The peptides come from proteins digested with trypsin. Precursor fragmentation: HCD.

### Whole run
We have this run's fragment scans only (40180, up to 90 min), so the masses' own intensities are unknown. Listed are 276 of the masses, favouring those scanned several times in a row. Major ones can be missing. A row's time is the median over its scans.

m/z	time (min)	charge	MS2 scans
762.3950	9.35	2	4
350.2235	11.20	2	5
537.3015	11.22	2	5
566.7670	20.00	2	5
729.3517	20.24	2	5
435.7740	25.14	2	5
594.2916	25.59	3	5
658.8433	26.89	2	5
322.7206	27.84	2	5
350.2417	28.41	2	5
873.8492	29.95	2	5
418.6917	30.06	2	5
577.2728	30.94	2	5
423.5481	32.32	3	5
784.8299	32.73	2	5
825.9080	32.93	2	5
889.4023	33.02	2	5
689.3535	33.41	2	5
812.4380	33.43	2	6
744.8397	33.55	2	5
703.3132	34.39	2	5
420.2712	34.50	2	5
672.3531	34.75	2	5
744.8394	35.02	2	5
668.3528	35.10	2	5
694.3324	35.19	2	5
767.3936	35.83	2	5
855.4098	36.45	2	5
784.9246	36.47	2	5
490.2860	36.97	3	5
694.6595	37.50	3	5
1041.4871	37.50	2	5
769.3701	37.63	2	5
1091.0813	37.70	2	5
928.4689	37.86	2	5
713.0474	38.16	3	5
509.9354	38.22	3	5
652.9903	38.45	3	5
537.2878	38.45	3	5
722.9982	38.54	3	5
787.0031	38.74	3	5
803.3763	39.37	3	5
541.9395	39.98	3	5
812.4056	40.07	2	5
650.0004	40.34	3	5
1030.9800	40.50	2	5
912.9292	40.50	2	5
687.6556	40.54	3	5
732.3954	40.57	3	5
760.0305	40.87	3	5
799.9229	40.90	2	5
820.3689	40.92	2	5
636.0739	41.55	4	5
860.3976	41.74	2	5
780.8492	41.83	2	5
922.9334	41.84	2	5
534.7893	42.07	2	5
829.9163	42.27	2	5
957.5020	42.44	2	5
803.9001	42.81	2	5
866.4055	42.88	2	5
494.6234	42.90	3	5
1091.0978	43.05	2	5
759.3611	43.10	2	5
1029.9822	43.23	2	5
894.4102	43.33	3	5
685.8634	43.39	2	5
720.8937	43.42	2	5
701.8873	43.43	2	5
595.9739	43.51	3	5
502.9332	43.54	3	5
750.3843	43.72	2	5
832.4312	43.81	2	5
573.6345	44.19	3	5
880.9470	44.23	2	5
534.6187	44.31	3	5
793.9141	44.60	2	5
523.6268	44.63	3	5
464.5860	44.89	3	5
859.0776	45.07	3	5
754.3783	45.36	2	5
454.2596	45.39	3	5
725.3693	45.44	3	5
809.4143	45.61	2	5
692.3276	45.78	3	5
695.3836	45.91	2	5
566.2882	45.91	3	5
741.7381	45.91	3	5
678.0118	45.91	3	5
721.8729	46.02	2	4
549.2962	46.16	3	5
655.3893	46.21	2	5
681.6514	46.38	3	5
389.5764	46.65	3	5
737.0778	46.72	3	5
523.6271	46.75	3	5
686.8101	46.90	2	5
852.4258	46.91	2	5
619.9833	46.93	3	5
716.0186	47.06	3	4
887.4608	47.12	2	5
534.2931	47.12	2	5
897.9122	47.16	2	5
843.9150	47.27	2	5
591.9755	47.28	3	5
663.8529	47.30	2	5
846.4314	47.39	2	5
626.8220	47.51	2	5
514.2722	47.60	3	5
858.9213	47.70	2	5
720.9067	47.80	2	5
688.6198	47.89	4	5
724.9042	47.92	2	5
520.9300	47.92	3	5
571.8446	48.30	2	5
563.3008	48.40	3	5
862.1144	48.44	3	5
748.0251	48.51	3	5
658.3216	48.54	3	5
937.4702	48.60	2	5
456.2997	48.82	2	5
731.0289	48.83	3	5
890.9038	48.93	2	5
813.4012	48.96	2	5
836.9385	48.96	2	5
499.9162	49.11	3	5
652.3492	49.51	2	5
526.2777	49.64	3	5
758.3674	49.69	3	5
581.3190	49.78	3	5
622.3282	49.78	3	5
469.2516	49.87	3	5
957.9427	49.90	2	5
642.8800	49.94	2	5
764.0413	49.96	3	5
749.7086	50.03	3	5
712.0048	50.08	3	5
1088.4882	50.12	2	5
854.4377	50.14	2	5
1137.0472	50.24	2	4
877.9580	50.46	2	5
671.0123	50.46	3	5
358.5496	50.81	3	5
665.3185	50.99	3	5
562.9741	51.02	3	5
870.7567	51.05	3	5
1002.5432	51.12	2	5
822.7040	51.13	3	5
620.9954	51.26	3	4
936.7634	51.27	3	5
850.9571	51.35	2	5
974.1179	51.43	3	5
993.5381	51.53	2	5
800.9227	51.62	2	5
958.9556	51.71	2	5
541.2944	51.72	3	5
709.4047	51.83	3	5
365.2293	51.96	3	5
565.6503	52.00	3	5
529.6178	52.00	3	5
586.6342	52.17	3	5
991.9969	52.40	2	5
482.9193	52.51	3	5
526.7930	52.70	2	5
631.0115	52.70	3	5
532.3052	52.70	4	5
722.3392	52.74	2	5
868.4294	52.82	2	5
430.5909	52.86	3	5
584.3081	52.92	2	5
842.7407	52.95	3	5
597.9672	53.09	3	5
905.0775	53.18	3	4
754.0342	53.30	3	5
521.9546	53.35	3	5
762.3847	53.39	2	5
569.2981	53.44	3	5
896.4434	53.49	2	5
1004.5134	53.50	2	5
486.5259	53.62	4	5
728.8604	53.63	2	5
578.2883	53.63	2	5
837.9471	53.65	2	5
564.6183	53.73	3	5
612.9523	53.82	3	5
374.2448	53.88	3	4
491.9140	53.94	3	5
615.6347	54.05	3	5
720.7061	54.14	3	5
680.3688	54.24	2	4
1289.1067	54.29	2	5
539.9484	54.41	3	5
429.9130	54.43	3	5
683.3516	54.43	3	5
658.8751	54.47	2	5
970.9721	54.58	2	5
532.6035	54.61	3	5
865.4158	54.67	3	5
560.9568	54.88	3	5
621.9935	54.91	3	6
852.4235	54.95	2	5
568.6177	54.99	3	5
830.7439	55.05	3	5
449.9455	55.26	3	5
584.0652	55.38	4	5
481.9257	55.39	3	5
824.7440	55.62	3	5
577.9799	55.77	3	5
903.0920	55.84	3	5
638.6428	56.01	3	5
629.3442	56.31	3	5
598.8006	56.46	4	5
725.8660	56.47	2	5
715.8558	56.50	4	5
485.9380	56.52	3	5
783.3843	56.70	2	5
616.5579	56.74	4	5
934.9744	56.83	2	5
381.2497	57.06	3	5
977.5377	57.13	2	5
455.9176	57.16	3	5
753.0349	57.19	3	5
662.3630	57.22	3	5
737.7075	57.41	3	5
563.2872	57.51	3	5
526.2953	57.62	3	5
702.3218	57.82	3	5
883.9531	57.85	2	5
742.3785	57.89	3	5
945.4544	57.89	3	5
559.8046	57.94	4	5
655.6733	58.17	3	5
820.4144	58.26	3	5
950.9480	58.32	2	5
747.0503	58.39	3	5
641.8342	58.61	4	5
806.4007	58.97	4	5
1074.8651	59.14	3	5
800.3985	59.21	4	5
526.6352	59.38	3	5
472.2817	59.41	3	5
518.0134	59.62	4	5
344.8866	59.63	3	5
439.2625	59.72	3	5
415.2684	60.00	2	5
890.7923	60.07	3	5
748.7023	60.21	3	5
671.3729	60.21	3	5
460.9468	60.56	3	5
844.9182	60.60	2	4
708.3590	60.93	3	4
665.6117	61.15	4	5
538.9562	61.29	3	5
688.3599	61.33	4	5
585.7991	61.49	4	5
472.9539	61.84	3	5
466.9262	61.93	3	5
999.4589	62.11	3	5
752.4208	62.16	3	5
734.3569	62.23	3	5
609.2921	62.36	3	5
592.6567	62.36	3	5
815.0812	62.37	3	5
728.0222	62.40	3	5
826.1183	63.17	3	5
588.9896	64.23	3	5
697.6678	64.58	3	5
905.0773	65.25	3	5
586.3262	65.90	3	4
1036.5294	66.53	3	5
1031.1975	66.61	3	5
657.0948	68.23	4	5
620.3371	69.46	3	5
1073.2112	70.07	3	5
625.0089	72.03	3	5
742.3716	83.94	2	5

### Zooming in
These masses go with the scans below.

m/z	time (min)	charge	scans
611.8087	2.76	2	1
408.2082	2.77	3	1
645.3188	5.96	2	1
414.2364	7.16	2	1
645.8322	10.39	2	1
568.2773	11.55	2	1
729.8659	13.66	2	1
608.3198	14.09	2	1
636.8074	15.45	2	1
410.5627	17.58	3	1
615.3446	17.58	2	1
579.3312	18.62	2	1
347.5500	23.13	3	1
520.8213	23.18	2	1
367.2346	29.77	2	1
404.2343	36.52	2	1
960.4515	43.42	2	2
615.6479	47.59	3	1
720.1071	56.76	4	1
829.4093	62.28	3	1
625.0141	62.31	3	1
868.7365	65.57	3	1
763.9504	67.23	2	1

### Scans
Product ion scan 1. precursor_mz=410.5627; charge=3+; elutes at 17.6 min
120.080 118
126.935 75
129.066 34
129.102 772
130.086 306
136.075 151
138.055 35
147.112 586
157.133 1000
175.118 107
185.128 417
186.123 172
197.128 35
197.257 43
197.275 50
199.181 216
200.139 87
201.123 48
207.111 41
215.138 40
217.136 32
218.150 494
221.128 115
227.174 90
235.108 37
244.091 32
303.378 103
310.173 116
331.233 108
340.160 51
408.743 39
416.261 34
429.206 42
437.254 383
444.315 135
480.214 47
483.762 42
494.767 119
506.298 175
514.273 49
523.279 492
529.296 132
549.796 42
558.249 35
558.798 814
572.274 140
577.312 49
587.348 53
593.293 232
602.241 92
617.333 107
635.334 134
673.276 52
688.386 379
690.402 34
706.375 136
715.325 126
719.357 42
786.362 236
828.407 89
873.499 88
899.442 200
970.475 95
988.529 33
First choice: LAGDGKEDLLAK
Certainty: very strong, 99%
Fragment ions: {"a2+": 157.133, "y11++": 558.798, "y1-H2O+": 129.102, "y1+": 147.112, "y2+": 218.150, "y10++": 523.279, "b2+": 185.128, "y8++": 437.254, "y6+": 688.386, "y1-NH3+": 130.086, "b8+": 786.362, "LL-CO internal": 199.181, "b9+": 899.442, "GK internal": 186.123, "y4+": 444.315, "y9++": 494.767, "y3+": 331.233, "LL internal": 227.174, "y8+": 873.499, "y2-H2O+": 200.139, "y10-H2O++": 514.273, "y2-NH3+": 201.123, "y11-H2O++": 549.796, "y7++": 408.743, "AG internal": 129.066, "y9+": 988.529, "AGD internal": 244.091}

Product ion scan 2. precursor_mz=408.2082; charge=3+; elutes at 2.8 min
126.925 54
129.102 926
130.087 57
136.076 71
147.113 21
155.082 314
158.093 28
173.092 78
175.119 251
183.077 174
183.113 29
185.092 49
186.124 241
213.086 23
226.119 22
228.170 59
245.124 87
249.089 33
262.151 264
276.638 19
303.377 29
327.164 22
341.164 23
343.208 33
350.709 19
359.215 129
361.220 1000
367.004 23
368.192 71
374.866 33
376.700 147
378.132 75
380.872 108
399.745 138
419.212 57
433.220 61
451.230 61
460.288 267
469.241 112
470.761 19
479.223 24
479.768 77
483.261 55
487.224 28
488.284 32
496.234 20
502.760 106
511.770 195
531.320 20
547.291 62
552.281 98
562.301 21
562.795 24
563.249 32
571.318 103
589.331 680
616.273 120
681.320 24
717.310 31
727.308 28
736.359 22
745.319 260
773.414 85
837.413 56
First choice: EAGKTM[Oxidation]EVVSR
Certainty: very strong, 99%
Fragment ions: {"y3+": 361.220, "y5+": 589.331, "y4+": 460.288, "y2+": 262.151, "b7-H2O+": 745.319, "y1+": 175.119, "GK internal": 186.124, "y9++": 511.770, "b2-H2O+": 183.077, "b6-H2O+": 616.273, "b5-H2O+": 469.241, "y9-H2O++": 502.760, "y5-H2O+": 571.318, "y2-NH3+": 245.124, "y7-CH4SO+": 773.414, "a2+": 173.092, "y9-CH4SO++": 479.768, "TM[Oxidation]E internal": 378.132, "b4-H2O+": 368.192, "y10++": 547.291, "y7++": 419.212, "y7+": 837.413, "y8++": 483.261, "b4-NH3++": 185.092, "y3-H2O+": 343.208, "TM[Oxidation] internal": 249.089, "y1-NH3+": 158.093, "y6+": 736.359}

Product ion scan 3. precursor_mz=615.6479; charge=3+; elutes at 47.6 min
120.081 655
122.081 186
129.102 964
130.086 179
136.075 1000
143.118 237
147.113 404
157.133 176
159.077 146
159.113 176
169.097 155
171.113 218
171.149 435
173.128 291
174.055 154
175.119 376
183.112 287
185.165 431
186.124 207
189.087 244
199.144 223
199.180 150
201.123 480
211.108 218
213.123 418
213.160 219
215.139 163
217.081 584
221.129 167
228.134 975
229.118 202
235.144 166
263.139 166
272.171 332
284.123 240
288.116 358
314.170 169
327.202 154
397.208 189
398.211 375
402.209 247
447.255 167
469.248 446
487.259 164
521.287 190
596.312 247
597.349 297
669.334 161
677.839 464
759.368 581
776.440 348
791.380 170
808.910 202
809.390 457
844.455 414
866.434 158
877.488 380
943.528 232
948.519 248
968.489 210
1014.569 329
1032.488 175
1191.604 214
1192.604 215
First choice: INVYYNEATGGKYVPR isolated at M+1
Certainty: moderate, 80%
Also possible: IDVYYNEATGGKYVPR - very weak, 10%
Fragment ions (best match): {"imm Y": 136.075, "b2+": 228.134, "y13++": 759.368, "y12++": 677.839, "y8+": 877.488, "y1+": 175.119, "y7+": 776.440, "y2+": 272.171, "y9+": 948.519, "y11++": 596.312, "b2-NH3+": 211.108, "y11+ 13C": 1192.604, "y11+": 1191.604, "y3++": 186.124, "y14++": 808.910, "y12-NH3++": 669.334, "b3+": 327.202}

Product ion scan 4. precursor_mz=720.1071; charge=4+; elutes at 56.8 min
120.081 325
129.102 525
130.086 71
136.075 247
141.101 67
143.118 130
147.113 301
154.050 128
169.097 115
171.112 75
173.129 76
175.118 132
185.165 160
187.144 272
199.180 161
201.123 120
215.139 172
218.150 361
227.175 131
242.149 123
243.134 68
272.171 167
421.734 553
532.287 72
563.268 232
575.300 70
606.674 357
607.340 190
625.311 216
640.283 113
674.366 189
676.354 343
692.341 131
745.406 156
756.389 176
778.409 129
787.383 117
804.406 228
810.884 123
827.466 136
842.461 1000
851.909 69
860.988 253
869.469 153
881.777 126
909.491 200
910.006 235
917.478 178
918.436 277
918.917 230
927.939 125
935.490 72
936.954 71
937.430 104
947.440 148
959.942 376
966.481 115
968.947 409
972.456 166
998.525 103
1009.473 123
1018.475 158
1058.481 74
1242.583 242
First choice: SM[Oxidation]SNSGPHDLRPQPVTDTVPAVELDAK
Certainty: strong, 90%
Fragment ions: {"y8+": 842.461, "y8++": 421.734, "y1-H2O+": 129.102, "b18++": 968.947, "b18-H2O++": 959.942, "y2+": 218.150, "y1+": 147.113, "b17++": 918.436, "y17-H2O++": 909.491, "y6+": 674.366, "b19++": 1018.475, "y7+": 745.406, "y25+++": 881.777, "b19-H2O++": 1009.473, "y2-NH3+": 201.123, "b20-NH3++": 1058.481, "y1-NH3+": 130.086, "y5+": 575.300, "b16-H2O++": 851.909}
Apparently also in the isolation window: KQQIEELEDELQITEDAK [z=3] - y5+ 563.268, y6+ 676.354, b6+ 756.389, y7+ 804.406, b7+ 869.469, b10+ 1242.583

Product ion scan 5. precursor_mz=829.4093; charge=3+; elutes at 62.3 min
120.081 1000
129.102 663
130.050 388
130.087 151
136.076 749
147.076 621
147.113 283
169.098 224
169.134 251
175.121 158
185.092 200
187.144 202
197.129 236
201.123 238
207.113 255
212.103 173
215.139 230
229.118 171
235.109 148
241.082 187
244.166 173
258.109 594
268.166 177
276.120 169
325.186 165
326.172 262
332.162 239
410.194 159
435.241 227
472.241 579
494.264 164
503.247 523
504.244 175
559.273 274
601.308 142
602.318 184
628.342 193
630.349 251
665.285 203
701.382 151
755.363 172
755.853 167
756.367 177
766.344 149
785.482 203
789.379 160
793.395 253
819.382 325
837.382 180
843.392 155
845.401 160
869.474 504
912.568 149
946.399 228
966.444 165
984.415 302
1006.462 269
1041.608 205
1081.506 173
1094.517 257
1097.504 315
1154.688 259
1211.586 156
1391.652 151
First choice: VGEKVEAVFPDDGYWYPGEVTK isolated at M+1
Certainty: weak, 45%
Also possible: QDTITRQMEQKNEEHMNLLK - very weak, 10%
Fragment ions (best match): {"imm F": 120.081, "imm Y": 136.076, "a2+": 129.102, "y1+": 147.113, "y7+": 793.395, "y6+": 630.349, "y14++": 837.382, "y1-NH3+": 130.087}

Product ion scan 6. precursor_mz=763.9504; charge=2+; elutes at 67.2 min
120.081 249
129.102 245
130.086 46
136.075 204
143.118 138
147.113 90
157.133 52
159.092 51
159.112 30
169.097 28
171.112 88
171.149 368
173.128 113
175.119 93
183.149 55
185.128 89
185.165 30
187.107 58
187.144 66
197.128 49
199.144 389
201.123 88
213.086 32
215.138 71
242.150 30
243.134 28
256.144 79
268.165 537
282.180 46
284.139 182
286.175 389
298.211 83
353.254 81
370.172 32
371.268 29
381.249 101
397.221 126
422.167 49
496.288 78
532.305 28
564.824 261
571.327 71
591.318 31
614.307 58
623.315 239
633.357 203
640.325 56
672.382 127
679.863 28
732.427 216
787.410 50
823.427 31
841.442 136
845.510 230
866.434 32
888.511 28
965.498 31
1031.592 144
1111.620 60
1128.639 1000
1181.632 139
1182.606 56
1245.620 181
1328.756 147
First choice: VVSLPWLVTNTAVK
Certainty: very strong, 99%
Fragment ions: {"y10+": 1128.639, "b3-H2O+": 268.165, "b3+": 286.175, "b2+": 199.144, "a2+": 171.149, "y10++": 564.824, "y1-H2O+": 129.102, "y8+": 845.510, "y7+": 732.427, "y6+": 633.357, "PW internal": 284.139, "y12+": 1328.756, "y9+": 1031.592, "AV-CO internal": 143.118, "LPW internal": 397.221, "SL-CO internal": 173.128, "b4-H2O+": 381.249, "y1+": 147.113, "AV internal": 171.112, "SL internal": 201.123, "PW-CO internal": 256.144, "PWLV internal": 496.288, "y10-NH3+": 1111.620, "VS internal": 187.107, "imm W": 159.092, "y1-NH3+": 130.086, "VS-CO internal": 159.112, "y5+": 532.305, "VS-H2O internal": 169.097}

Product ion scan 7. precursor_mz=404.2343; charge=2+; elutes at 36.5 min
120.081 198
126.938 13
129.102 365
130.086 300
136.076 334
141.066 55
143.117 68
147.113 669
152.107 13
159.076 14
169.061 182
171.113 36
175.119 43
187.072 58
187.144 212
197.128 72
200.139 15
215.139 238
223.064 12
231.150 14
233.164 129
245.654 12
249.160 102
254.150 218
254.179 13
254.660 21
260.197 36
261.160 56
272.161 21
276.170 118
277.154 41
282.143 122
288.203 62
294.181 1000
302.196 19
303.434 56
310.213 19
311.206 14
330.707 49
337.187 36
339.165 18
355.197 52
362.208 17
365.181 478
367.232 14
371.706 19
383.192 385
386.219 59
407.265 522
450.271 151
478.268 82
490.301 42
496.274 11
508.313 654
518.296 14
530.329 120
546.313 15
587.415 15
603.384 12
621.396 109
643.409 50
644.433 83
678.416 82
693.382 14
First choice: EGITLFK
Certainty: very strong, 98%
Fragment ions: {"y2+": 294.181, "y1+": 147.113, "y4+": 508.313, "y3+": 407.265, "b4-H2O+": 383.192, "y1-H2O+": 129.102, "y1-NH3+": 130.086, "IT internal": 215.139, "IT-CO internal": 187.144, "imm F": 120.081, "b2-H2O+": 169.061, "LF-CO internal": 233.164, "b3-H2O+": 282.143, "y2-H2O+": 276.170, "y5+": 621.396, "y6+": 678.416, "IT-H2O internal": 197.128, "GI-CO internal": 143.117, "b2+": 187.072, "LF internal": 261.160, "y6-H2O++": 330.707, "y4-H2O+": 490.301, "y2-NH3+": 277.154, "GI internal": 171.113, "a3+": 272.161, "y4++": 254.660, "y5-H2O++": 302.196, "TLF internal": 362.208, "a2+": 159.076, "y4-H2O++": 245.654, "y5-H2O+": 603.384, "b5-H2O+": 496.274}

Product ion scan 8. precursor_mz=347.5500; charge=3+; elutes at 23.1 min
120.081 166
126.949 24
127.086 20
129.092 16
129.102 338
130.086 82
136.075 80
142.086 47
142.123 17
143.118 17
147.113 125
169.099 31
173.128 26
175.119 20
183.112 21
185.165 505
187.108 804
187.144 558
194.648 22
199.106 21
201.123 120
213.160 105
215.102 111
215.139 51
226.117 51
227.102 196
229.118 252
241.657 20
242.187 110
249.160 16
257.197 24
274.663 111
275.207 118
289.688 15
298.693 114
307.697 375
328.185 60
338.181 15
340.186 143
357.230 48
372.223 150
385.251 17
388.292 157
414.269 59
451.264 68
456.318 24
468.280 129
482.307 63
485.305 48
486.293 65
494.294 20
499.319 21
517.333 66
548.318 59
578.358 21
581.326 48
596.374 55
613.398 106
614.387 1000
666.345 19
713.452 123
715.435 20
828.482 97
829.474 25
First choice: VLDVPEIKK
Certainty: very strong, 99%
Fragment ions: {"y5+": 614.387, "DV-CO internal": 187.108, "a2+": 185.165, "y5++": 307.697, "y1-H2O+": 129.102, "LD internal": 229.118, "PE internal": 227.102, "y3+": 388.292, "PEI internal": 340.186, "PEIK internal": 468.280, "y1+": 147.113, "y6+": 713.452, "LD-CO internal": 201.123, "y2+": 275.207, "y5-H2O++": 298.693, "DV internal": 215.102, "IK internal": 242.187, "b2+": 213.160, "y7+": 828.482, "y1-NH3+": 130.086, "y4+": 517.333, "b3+": 328.185, "y5-H2O+": 596.374, "y6++": 357.230, "y2-H2O+": 257.197, "y3++": 194.648, "y4-H2O+": 499.319, "PE-CO internal": 199.106}

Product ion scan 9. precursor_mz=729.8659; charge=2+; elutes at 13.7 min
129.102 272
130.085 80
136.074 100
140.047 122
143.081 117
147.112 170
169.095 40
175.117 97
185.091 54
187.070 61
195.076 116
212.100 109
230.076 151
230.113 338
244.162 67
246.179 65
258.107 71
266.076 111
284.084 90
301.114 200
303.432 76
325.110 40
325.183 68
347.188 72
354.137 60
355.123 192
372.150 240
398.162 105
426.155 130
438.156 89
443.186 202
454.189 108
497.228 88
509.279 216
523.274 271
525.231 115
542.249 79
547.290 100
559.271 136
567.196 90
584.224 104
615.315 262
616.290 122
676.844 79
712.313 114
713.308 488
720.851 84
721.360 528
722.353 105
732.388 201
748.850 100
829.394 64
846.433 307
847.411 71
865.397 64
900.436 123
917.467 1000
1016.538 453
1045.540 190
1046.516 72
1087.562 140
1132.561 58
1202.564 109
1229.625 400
First choice: AANDAVANGQSDVVK
Certainty: very strong, 98%
Fragment ions: {"y9+": 917.467, "y10+": 1016.538, "y8+": 846.433, "y1-H2O+": 129.102, "b4+": 372.150, "b5+": 443.186, "y7+": 732.388, "AND internal": 301.114, "b4-NH3+": 355.123, "y1+": 147.112, "ND internal": 230.076, "y11+": 1087.562, "b5-NH3+": 426.155, "y9-NH3+": 900.436, "b2+": 143.081, "b6-NH3+": 525.231, "precursor-H2O++": 720.851, "y1-NH3+": 130.085, "b6+": 542.249, "y2+": 246.179, "y8-NH3+": 829.394, "DA internal": 187.070, "b4-H2O+": 354.137}

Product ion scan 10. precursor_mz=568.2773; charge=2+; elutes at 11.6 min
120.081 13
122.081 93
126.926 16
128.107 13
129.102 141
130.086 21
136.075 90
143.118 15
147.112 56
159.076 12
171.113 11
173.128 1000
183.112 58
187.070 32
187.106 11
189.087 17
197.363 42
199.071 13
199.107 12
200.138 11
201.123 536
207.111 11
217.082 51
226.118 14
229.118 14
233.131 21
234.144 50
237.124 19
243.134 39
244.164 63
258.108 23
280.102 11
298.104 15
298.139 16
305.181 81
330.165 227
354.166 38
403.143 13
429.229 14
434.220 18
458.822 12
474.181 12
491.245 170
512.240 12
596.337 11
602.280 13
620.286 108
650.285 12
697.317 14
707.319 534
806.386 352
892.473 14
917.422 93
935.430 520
First choice: SLEVSEGEASK
Certainty: very strong, 99%
Fragment ions: {"a2+": 173.128, "b2+": 201.123, "y7+": 707.319, "y9+": 935.430, "y8+": 806.386, "b3+": 330.165, "y5+": 491.245, "y1-H2O+": 129.102, "y6+": 620.286, "y9-H2O+": 917.422, "y3+": 305.181, "b2-H2O+": 183.112, "y1+": 147.112, "SE internal": 217.082, "y2+": 234.144, "LE internal": 243.134, "y7++": 354.166, "EG internal": 187.070, "GEA internal": 258.108, "y1-NH3+": 130.086, "y4+": 434.220, "SE-CO internal": 189.087, "EV internal": 229.118, "b4+": 429.229, "y6-H2O+": 602.280, "SEGE internal": 403.143, "SE-H2O internal": 199.071, "AS internal": 159.076, "VS internal": 187.106}

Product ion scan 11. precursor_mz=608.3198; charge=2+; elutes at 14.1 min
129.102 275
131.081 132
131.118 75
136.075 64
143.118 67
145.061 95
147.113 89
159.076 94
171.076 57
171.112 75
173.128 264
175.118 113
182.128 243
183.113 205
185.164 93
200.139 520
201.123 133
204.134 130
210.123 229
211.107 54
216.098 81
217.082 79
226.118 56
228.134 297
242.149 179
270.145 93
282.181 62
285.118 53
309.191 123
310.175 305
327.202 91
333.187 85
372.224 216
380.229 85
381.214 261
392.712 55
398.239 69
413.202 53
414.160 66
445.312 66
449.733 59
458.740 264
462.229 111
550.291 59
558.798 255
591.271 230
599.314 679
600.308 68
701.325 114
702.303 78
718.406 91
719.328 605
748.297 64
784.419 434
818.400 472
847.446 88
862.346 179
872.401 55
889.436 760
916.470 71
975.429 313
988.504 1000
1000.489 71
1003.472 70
First choice: QVVAVQEEASR
Certainty: very strong, 99%
Fragment ions: {"y9+": 988.504, "y8+": 889.436, "precursor-H2O++": 599.314, "y6+": 719.328, "a2+": 200.139, "y7+": 818.400, "b3-NH3+": 310.175, "b2+": 228.134, "b4-NH3+": 381.214, "y5+": 591.271, "b2-H2O+": 210.123, "AS-CO internal": 131.081, "b3-H2O+": 309.191, "y6-H2O+": 701.325, "y1+": 175.118, "y4+": 462.229, "AS internal": 159.076, "b3+": 327.202, "b4-H2O+": 380.229, "y3+": 333.187, "y6-NH3+": 702.303, "VA internal": 171.112, "b4+": 398.239, "VA-CO internal": 143.118, "b2-NH3+": 211.107}

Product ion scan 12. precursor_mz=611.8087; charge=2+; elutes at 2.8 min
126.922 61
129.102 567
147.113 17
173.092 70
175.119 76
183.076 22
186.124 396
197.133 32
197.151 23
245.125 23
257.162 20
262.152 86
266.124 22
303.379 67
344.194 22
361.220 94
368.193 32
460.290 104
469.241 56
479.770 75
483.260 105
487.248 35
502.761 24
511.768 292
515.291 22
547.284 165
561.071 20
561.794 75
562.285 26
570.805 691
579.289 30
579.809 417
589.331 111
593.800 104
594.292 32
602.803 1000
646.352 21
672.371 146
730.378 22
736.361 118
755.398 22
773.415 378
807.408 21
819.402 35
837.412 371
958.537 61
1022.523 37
Same neutral mass as scan 2, in a different charge state and at about the same time. The peaks in common include scan 2's y3+, y4+, y5+, y6+, y7+, y8++, y9++ and y10++.
First choice: EAGKTM[Oxidation]EVVSR
Certainty: very strong, 99%
Fragment ions: {"precursor-H2O++": 602.803, "precursor-CH4SO++": 579.809, "GK internal": 186.124, "y7-CH4SO+": 773.415, "y7+": 837.412, "y9++": 511.768, "y10++": 547.284, "y6-CH4SO+": 672.371, "y6+": 736.361, "y5+": 589.331, "y8++": 483.260, "y4+": 460.290, "y3+": 361.220, "y2+": 262.152, "y1+": 175.119, "y9-CH4SO++": 479.770, "a2+": 173.092, "y9-CH4SO+": 958.537, "b5-H2O+": 469.241, "y9+": 1022.523, "y7-H2O+": 819.402, "b5+": 487.248, "b4-H2O+": 368.193, "y9-H2O++": 502.761, "y2-NH3+": 245.125, "y10-CH4SO++": 515.291, "y3-NH3+": 344.194, "b2-H2O+": 183.076, "AGK internal": 257.162}

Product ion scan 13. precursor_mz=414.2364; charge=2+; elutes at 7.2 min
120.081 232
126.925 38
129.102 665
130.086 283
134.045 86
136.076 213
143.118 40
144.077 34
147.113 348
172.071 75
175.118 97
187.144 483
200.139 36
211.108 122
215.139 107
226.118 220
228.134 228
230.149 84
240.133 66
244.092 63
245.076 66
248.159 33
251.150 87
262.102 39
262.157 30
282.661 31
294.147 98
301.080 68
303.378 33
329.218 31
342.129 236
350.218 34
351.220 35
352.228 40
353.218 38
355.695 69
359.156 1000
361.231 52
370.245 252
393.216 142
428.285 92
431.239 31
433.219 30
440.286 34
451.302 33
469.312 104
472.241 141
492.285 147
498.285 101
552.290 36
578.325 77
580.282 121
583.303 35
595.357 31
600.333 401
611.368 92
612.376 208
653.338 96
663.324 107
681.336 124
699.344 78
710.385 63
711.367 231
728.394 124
First choice: VQKLPQD
Certainty: very strong, 99%
Fragment ions: {"y3+": 359.156, "y5+": 600.333, "QKL internal": 370.245, "y3-NH3+": 342.129, "y6-NH3+": 711.367, "b2+": 228.134, "y4+": 472.241, "y6+": 728.394, "b2-NH3+": 211.108, "b4+": 469.312, "y1+": 134.045, "y6-H2O++": 355.695, "y2-NH3+": 245.076, "y2-H2O+": 244.092, "y6-H2O+": 710.385, "y2+": 262.102, "a2+": 200.139, "y5-NH3+": 583.303, "b4-H2O+": 451.302}

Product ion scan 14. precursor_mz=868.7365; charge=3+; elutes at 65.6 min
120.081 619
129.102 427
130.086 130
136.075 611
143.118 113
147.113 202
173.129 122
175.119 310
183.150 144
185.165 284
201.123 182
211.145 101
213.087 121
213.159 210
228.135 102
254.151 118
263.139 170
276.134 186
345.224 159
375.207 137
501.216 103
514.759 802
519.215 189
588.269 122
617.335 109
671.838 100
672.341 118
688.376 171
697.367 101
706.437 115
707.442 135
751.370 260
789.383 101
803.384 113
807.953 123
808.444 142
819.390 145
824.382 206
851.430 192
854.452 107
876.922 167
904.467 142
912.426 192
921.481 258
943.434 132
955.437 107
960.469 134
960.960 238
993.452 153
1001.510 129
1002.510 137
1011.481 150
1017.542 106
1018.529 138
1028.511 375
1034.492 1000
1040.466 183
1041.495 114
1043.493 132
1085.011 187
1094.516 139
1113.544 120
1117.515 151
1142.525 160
First choice: YGTGGTPFAFVEFSDPRDAEDAVR
Certainty: strong, 90%
Fragment ions: {"y18++": 1034.492, "y9++": 514.759, "imm F": 120.081, "imm Y": 136.075, "y9+": 1028.511, "y1+": 175.119, "y16++": 912.426, "b6-H2O+": 519.215, "y19++": 1085.011, "y15++": 876.922, "y3+": 345.224, "y9-NH3+": 1011.481, "y20++": 1113.544, "y14++": 803.384}

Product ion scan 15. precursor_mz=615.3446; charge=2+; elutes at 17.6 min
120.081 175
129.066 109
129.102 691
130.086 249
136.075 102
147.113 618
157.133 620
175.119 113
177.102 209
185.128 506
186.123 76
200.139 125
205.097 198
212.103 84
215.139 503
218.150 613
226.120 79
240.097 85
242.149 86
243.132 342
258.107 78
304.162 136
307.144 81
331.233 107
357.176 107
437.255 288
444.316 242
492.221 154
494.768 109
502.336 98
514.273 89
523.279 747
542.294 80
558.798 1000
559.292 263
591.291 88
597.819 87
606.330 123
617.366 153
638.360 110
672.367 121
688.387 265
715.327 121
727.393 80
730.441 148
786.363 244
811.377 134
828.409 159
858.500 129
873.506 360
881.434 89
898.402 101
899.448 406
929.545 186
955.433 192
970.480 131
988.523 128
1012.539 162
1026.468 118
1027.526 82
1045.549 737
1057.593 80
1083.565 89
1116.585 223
Same neutral mass as scan 1, at another charge and at about the same time. Shared peaks include that scan's y4+, y6+, y8+, y8++, y9+, y9++, y10++ and y11++.
First choice: LAGDGKEDLLAK
Certainty: strong, 90%
Fragment ions: {"y11++": 558.798, "y10++": 523.279, "y10+": 1045.549, "y1-H2O+": 129.102, "a2+": 157.133, "y1+": 147.113, "y2+": 218.150, "b2+": 185.128, "b9+": 899.448, "y8+": 873.506, "y8++": 437.255, "y6+": 688.387, "y1-NH3+": 130.086, "b8+": 786.363, "y4+": 444.316, "y11+": 1116.585, "b10+": 1012.539, "y9+": 988.523, "y2-H2O+": 200.139, "precursor-H2O++": 606.330, "AG internal": 129.066, "y9++": 494.768, "y3+": 331.233, "b4+": 357.176, "y10-H2O++": 514.273, "b11+": 1083.565, "b9-H2O+": 881.434, "b3+": 242.149, "b6+": 542.294, "GK internal": 186.123}

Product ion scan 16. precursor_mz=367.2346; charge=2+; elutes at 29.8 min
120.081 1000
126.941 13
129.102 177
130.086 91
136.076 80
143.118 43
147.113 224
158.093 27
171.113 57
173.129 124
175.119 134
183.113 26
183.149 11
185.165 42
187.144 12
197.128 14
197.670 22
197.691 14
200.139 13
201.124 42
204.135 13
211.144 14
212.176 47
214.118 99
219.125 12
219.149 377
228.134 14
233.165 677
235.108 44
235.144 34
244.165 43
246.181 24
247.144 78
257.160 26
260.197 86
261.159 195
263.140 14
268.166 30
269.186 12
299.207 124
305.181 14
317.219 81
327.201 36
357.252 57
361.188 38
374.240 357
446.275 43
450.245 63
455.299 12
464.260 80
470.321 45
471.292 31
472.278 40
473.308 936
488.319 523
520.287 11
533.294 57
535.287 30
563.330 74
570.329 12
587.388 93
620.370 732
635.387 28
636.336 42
First choice: LFVGGLK
Certainty: strong, 90%
Fragment ions: {"imm F": 120.081, "y5+": 473.308, "a2+": 233.165, "FV-CO internal": 219.149, "y4+": 374.240, "y1+": 147.113, "b2+": 261.159, "y1-H2O+": 129.102, "y3-H2O+": 299.207, "VGG internal": 214.118, "y1-NH3+": 130.086, "y2+": 260.197, "y3+": 317.219, "FV internal": 247.144, "GL internal": 171.113, "GL-CO internal": 143.118, "FVGG internal": 361.188, "VGGL internal": 327.201, "GGL internal": 228.134}

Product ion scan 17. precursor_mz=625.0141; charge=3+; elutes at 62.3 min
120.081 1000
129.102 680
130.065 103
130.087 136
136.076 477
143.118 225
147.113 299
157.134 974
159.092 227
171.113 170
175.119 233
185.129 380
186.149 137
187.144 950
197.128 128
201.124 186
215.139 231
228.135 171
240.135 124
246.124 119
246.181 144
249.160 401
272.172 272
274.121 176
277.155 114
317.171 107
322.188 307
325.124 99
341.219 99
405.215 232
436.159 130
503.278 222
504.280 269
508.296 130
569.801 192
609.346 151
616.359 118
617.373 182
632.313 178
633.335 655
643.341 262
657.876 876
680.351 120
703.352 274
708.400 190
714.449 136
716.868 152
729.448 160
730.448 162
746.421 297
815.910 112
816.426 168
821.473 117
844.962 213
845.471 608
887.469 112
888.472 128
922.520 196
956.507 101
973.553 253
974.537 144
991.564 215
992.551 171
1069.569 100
First choice: AISWTPPKFTDNVAVVK
Certainty: strong, 95%
Fragment ions: {"imm F": 120.081, "a2+": 157.134, "y12++": 657.876, "y1-H2O+": 129.102, "y8+": 845.471, "b2+": 185.129, "y1+": 147.113, "imm W": 159.092, "y15++": 844.962, "y13++": 708.400, "y9+": 992.551, "y11++": 609.346, "y2+": 246.181, "y9-H2O+": 974.537, "y1-NH3+": 130.087}

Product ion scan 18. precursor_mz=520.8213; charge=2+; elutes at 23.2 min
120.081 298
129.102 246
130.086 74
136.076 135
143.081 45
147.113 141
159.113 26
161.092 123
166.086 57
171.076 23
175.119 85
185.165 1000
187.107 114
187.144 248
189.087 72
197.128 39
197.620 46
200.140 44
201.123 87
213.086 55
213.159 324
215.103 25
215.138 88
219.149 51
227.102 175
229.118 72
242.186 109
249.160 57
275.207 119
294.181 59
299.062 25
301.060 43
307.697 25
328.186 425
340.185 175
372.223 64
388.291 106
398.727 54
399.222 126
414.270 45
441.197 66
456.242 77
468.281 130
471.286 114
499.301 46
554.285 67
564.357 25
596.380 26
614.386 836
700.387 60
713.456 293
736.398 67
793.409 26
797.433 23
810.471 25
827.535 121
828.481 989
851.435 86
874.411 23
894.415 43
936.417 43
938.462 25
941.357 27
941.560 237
The same neutral mass as scan 8, at another charge and at about the same time. The peaks in common include scan 8's b3+, y1+, y2+, y3+, y5+, y5++, y6+ and y7+.
First choice: VLDVPEIKK
Certainty: very strong, 99%
Fragment ions: {"a2+": 185.165, "y7+": 828.481, "y5+": 614.386, "b3+": 328.186, "b2+": 213.159, "y6+": 713.456, "y1-H2O+": 129.102, "y8+": 941.560, "PEI internal": 340.185, "PE internal": 227.102, "y1+": 147.113, "PEIK internal": 468.281, "y2+": 275.207, "DV-CO internal": 187.107, "y8++": 471.286, "IK internal": 242.186, "y3+": 388.291, "LD-CO internal": 201.123, "y1-NH3+": 130.086, "LD internal": 229.118, "DVPE internal": 441.197, "VP internal": 197.128, "y5-H2O+": 596.380, "DV internal": 215.103, "y5++": 307.697, "y7-H2O+": 810.471}

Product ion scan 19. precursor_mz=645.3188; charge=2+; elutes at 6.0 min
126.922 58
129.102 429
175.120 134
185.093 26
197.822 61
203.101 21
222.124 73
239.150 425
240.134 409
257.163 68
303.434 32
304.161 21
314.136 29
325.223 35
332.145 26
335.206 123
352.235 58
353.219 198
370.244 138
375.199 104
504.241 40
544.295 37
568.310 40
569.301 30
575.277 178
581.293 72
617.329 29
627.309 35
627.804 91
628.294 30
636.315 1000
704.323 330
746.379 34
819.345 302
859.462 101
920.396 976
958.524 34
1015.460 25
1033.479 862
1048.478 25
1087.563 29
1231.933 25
First choice: QKITDEAEAER
Certainty: very strong, 99%
Fragment ions: {"precursor-H2O++": 636.315, "y8+": 920.396, "y9+": 1033.479, "b2-H2O+": 239.150, "b2-NH3+": 240.134, "y6+": 704.323, "y7+": 819.345, "b3-NH3+": 353.219, "y5+": 575.277, "b3+": 370.244, "y1+": 175.120, "y3+": 375.199, "y10++": 581.293, "b2+": 257.163, "b3-H2O+": 352.235, "b5-H2O+": 568.310, "y4+": 504.241, "b5-NH3+": 569.301, "y9-H2O+": 1015.460, "y2+": 304.161}

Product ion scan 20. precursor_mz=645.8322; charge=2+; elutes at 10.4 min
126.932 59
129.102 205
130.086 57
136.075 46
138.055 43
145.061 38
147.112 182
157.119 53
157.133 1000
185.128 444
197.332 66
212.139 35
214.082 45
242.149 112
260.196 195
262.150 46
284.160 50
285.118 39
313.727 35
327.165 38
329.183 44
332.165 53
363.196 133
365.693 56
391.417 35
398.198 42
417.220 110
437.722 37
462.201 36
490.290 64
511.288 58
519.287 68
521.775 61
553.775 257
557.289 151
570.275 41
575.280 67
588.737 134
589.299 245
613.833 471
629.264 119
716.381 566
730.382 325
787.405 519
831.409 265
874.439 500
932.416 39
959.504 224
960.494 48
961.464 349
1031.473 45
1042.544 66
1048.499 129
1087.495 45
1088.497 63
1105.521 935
First choice: IAM[Oxidation]KDPETELK
Certainty: very strong, 98%
Fragment ions: {"a2+": 157.133, "y6+": 716.381, "precursor-CH4SO++": 613.833, "b2+": 185.128, "y7+": 831.409, "y9++": 553.775, "y10++": 589.299, "y8+": 959.504, "y1-H2O+": 129.102, "y2+": 260.196, "y1+": 147.112, "y10-CH4SO++": 557.289, "b5+": 575.280, "y9-CH4SO+": 1042.544, "y4+": 490.290, "y9-CH4SO++": 521.775, "b5-CH4SO+": 511.288, "y1-NH3+": 130.086, "b3+": 332.165, "b9+": 1031.473, "PETEL internal": 570.275, "AM[Oxidation]KD internal": 462.201}
Apparently also in the isolation window: AIGSSSGPNGVTSR [z=2] - b3+ 242.149, y2+ 262.150, b4+ 329.183, y3+ 363.196, y5+ 519.287, y7+ 730.382, y8+ 787.405, y9+ 874.439, y10+ 961.464, y11+ 1048.499, y12+ 1105.521

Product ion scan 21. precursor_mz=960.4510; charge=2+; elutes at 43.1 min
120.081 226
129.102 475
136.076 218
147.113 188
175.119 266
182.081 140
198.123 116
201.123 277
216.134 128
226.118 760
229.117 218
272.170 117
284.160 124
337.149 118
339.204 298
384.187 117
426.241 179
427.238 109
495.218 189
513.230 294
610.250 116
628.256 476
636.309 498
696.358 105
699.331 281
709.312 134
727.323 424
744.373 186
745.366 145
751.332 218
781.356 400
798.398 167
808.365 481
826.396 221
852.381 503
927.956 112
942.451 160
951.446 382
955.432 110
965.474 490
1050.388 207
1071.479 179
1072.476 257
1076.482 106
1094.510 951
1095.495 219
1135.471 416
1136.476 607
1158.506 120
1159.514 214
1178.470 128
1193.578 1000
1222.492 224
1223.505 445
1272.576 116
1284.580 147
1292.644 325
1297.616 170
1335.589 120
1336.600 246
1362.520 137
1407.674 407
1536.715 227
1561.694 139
First choice: [Gln->pyro-Glu]-QGSKEDVVELTDANFER
Certainty: very strong, 99%
Fragment ions: {"y10+": 1193.578, "y9+": 1094.510, "y7+": 852.381, "y5+": 636.309, "y8+": 965.474, "b6+": 628.256, "b7+": 727.323, "y12+": 1407.674, "precursor-H2O++": 951.446, "y11+": 1292.644, "b5+": 513.230, "a7+": 699.331, "VE-CO internal": 201.123, "y1+": 175.119, "y13+": 1536.715, "imm F": 120.081, "b8+": 826.396, "VE internal": 229.117, "y6+": 751.332, "b5-H2O+": 495.218, "a8+": 798.398, "b7-H2O+": 709.312, "SK internal": 216.134, "b4+": 384.187, "SK-H2O internal": 198.123, "b6-H2O+": 610.250, "b9+": 955.432}

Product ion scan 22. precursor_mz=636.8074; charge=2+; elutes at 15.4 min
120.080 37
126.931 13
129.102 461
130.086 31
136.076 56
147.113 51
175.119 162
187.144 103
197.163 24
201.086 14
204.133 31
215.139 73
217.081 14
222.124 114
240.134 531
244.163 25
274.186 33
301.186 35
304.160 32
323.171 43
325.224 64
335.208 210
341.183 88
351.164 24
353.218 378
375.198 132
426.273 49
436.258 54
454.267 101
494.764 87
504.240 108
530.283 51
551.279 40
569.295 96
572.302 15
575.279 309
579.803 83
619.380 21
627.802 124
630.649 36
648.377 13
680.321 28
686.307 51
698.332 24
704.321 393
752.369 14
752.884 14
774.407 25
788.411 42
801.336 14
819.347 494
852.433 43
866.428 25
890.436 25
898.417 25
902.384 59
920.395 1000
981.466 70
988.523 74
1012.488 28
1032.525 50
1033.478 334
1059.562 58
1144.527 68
Compared with scan 19, this peptide measures about 17.02 Da lighter. The peaks in common include scan 19's y2+, y3+, y4+, y5+, y6+, y7+, y8+ and y9+. Shifted by that mass: scan 19's b2+ to 240.134, b3+ to 353.218.
First choice: [Gln->pyro-Glu]-QKITDEAEAER
Certainty: very strong, 99%
Fragment ions: {"y8+": 920.395, "b2+": 240.134, "y7+": 819.347, "y6+": 704.321, "b3+": 353.218, "y9+": 1033.478, "y5+": 575.279, "b3-H2O+": 335.208, "y1+": 175.119, "y3+": 375.198, "precursor-H2O++": 627.802, "b2-H2O+": 222.124, "y4+": 504.240, "IT-CO internal": 187.144, "b4+": 454.267, "b5+": 569.295, "IT internal": 215.139, "a3+": 325.224, "y8-H2O+": 902.384, "b4-H2O+": 436.258, "y6-H2O+": 686.307, "a4+": 426.273, "b5-H2O+": 551.279, "y2+": 304.160, "b6-H2O+": 680.321, "b8+": 898.417, "b6+": 698.332, "EA internal": 201.086, "TD internal": 217.081, "y7-H2O+": 801.336}

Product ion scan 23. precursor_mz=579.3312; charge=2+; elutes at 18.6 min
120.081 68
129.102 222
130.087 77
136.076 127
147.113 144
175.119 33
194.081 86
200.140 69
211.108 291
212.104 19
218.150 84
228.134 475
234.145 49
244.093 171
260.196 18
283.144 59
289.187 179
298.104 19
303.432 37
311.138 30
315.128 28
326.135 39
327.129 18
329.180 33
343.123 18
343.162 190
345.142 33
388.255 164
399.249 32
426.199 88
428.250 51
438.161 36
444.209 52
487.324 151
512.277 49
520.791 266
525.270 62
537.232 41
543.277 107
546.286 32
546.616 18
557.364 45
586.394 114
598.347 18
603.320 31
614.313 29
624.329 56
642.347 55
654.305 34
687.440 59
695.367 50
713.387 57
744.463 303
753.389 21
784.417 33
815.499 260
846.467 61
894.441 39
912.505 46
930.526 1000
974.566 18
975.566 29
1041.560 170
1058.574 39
First choice: VQDAGTVVVAAK
Certainty: very strong, 99%
Fragment ions: {"y10+": 930.526, "b2+": 228.134, "y8+": 744.463, "b2-NH3+": 211.108, "y11-H2O++": 520.791, "y9+": 815.499, "y1-H2O+": 129.102, "b3+": 343.162, "y3+": 289.187, "QD internal": 244.093, "y11-NH3+": 1041.560, "y4+": 388.255, "y5+": 487.324, "y1+": 147.113, "y6+": 586.394, "y2+": 218.150, "y1-NH3+": 130.087, "a2+": 200.140, "y7+": 687.440, "b3-NH3+": 326.135, "b7-NH3+": 654.305, "AGTV internal": 329.180, "DAGT internal": 345.142, "y9-H2O++": 399.249, "QDA internal": 315.128}

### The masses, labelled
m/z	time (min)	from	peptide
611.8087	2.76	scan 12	EAGKTM[Oxidation]EVVSR
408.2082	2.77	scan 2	EAGKTM[Oxidation]EVVSR
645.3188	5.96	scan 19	QKITDEAEAER
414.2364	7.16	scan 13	VQKLPQD
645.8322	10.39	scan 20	IAM[Oxidation]KDPETELK
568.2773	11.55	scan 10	SLEVSEGEASK
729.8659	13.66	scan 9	AANDAVANGQSDVVK
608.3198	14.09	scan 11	QVVAVQEEASR
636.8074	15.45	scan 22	[Gln->pyro-Glu]-QKITDEAEAER
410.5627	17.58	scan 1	LAGDGKEDLLAK
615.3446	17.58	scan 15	LAGDGKEDLLAK
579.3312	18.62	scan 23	VQDAGTVVVAAK
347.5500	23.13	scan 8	VLDVPEIKK
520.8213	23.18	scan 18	VLDVPEIKK
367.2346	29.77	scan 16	LFVGGLK
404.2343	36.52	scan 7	EGITLFK
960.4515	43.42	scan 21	[Gln->pyro-Glu]-QGSKEDVVELTDANFER
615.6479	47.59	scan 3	INVYYNEATGGKYVPR isolated at M+1 (uncertain)
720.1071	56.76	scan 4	SM[Oxidation]SNSGPHDLRPQPVTDTVPAVELDAK
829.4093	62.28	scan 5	VGEKVEAVFPDDGYWYPGEVTK isolated at M+1 (only a guess)
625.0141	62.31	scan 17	AISWTPPKFTDNVAVVK
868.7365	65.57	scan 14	YGTGGTPFAFVEFSDPRDAEDAVR
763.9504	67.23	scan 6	VVSLPWLVTNTAVK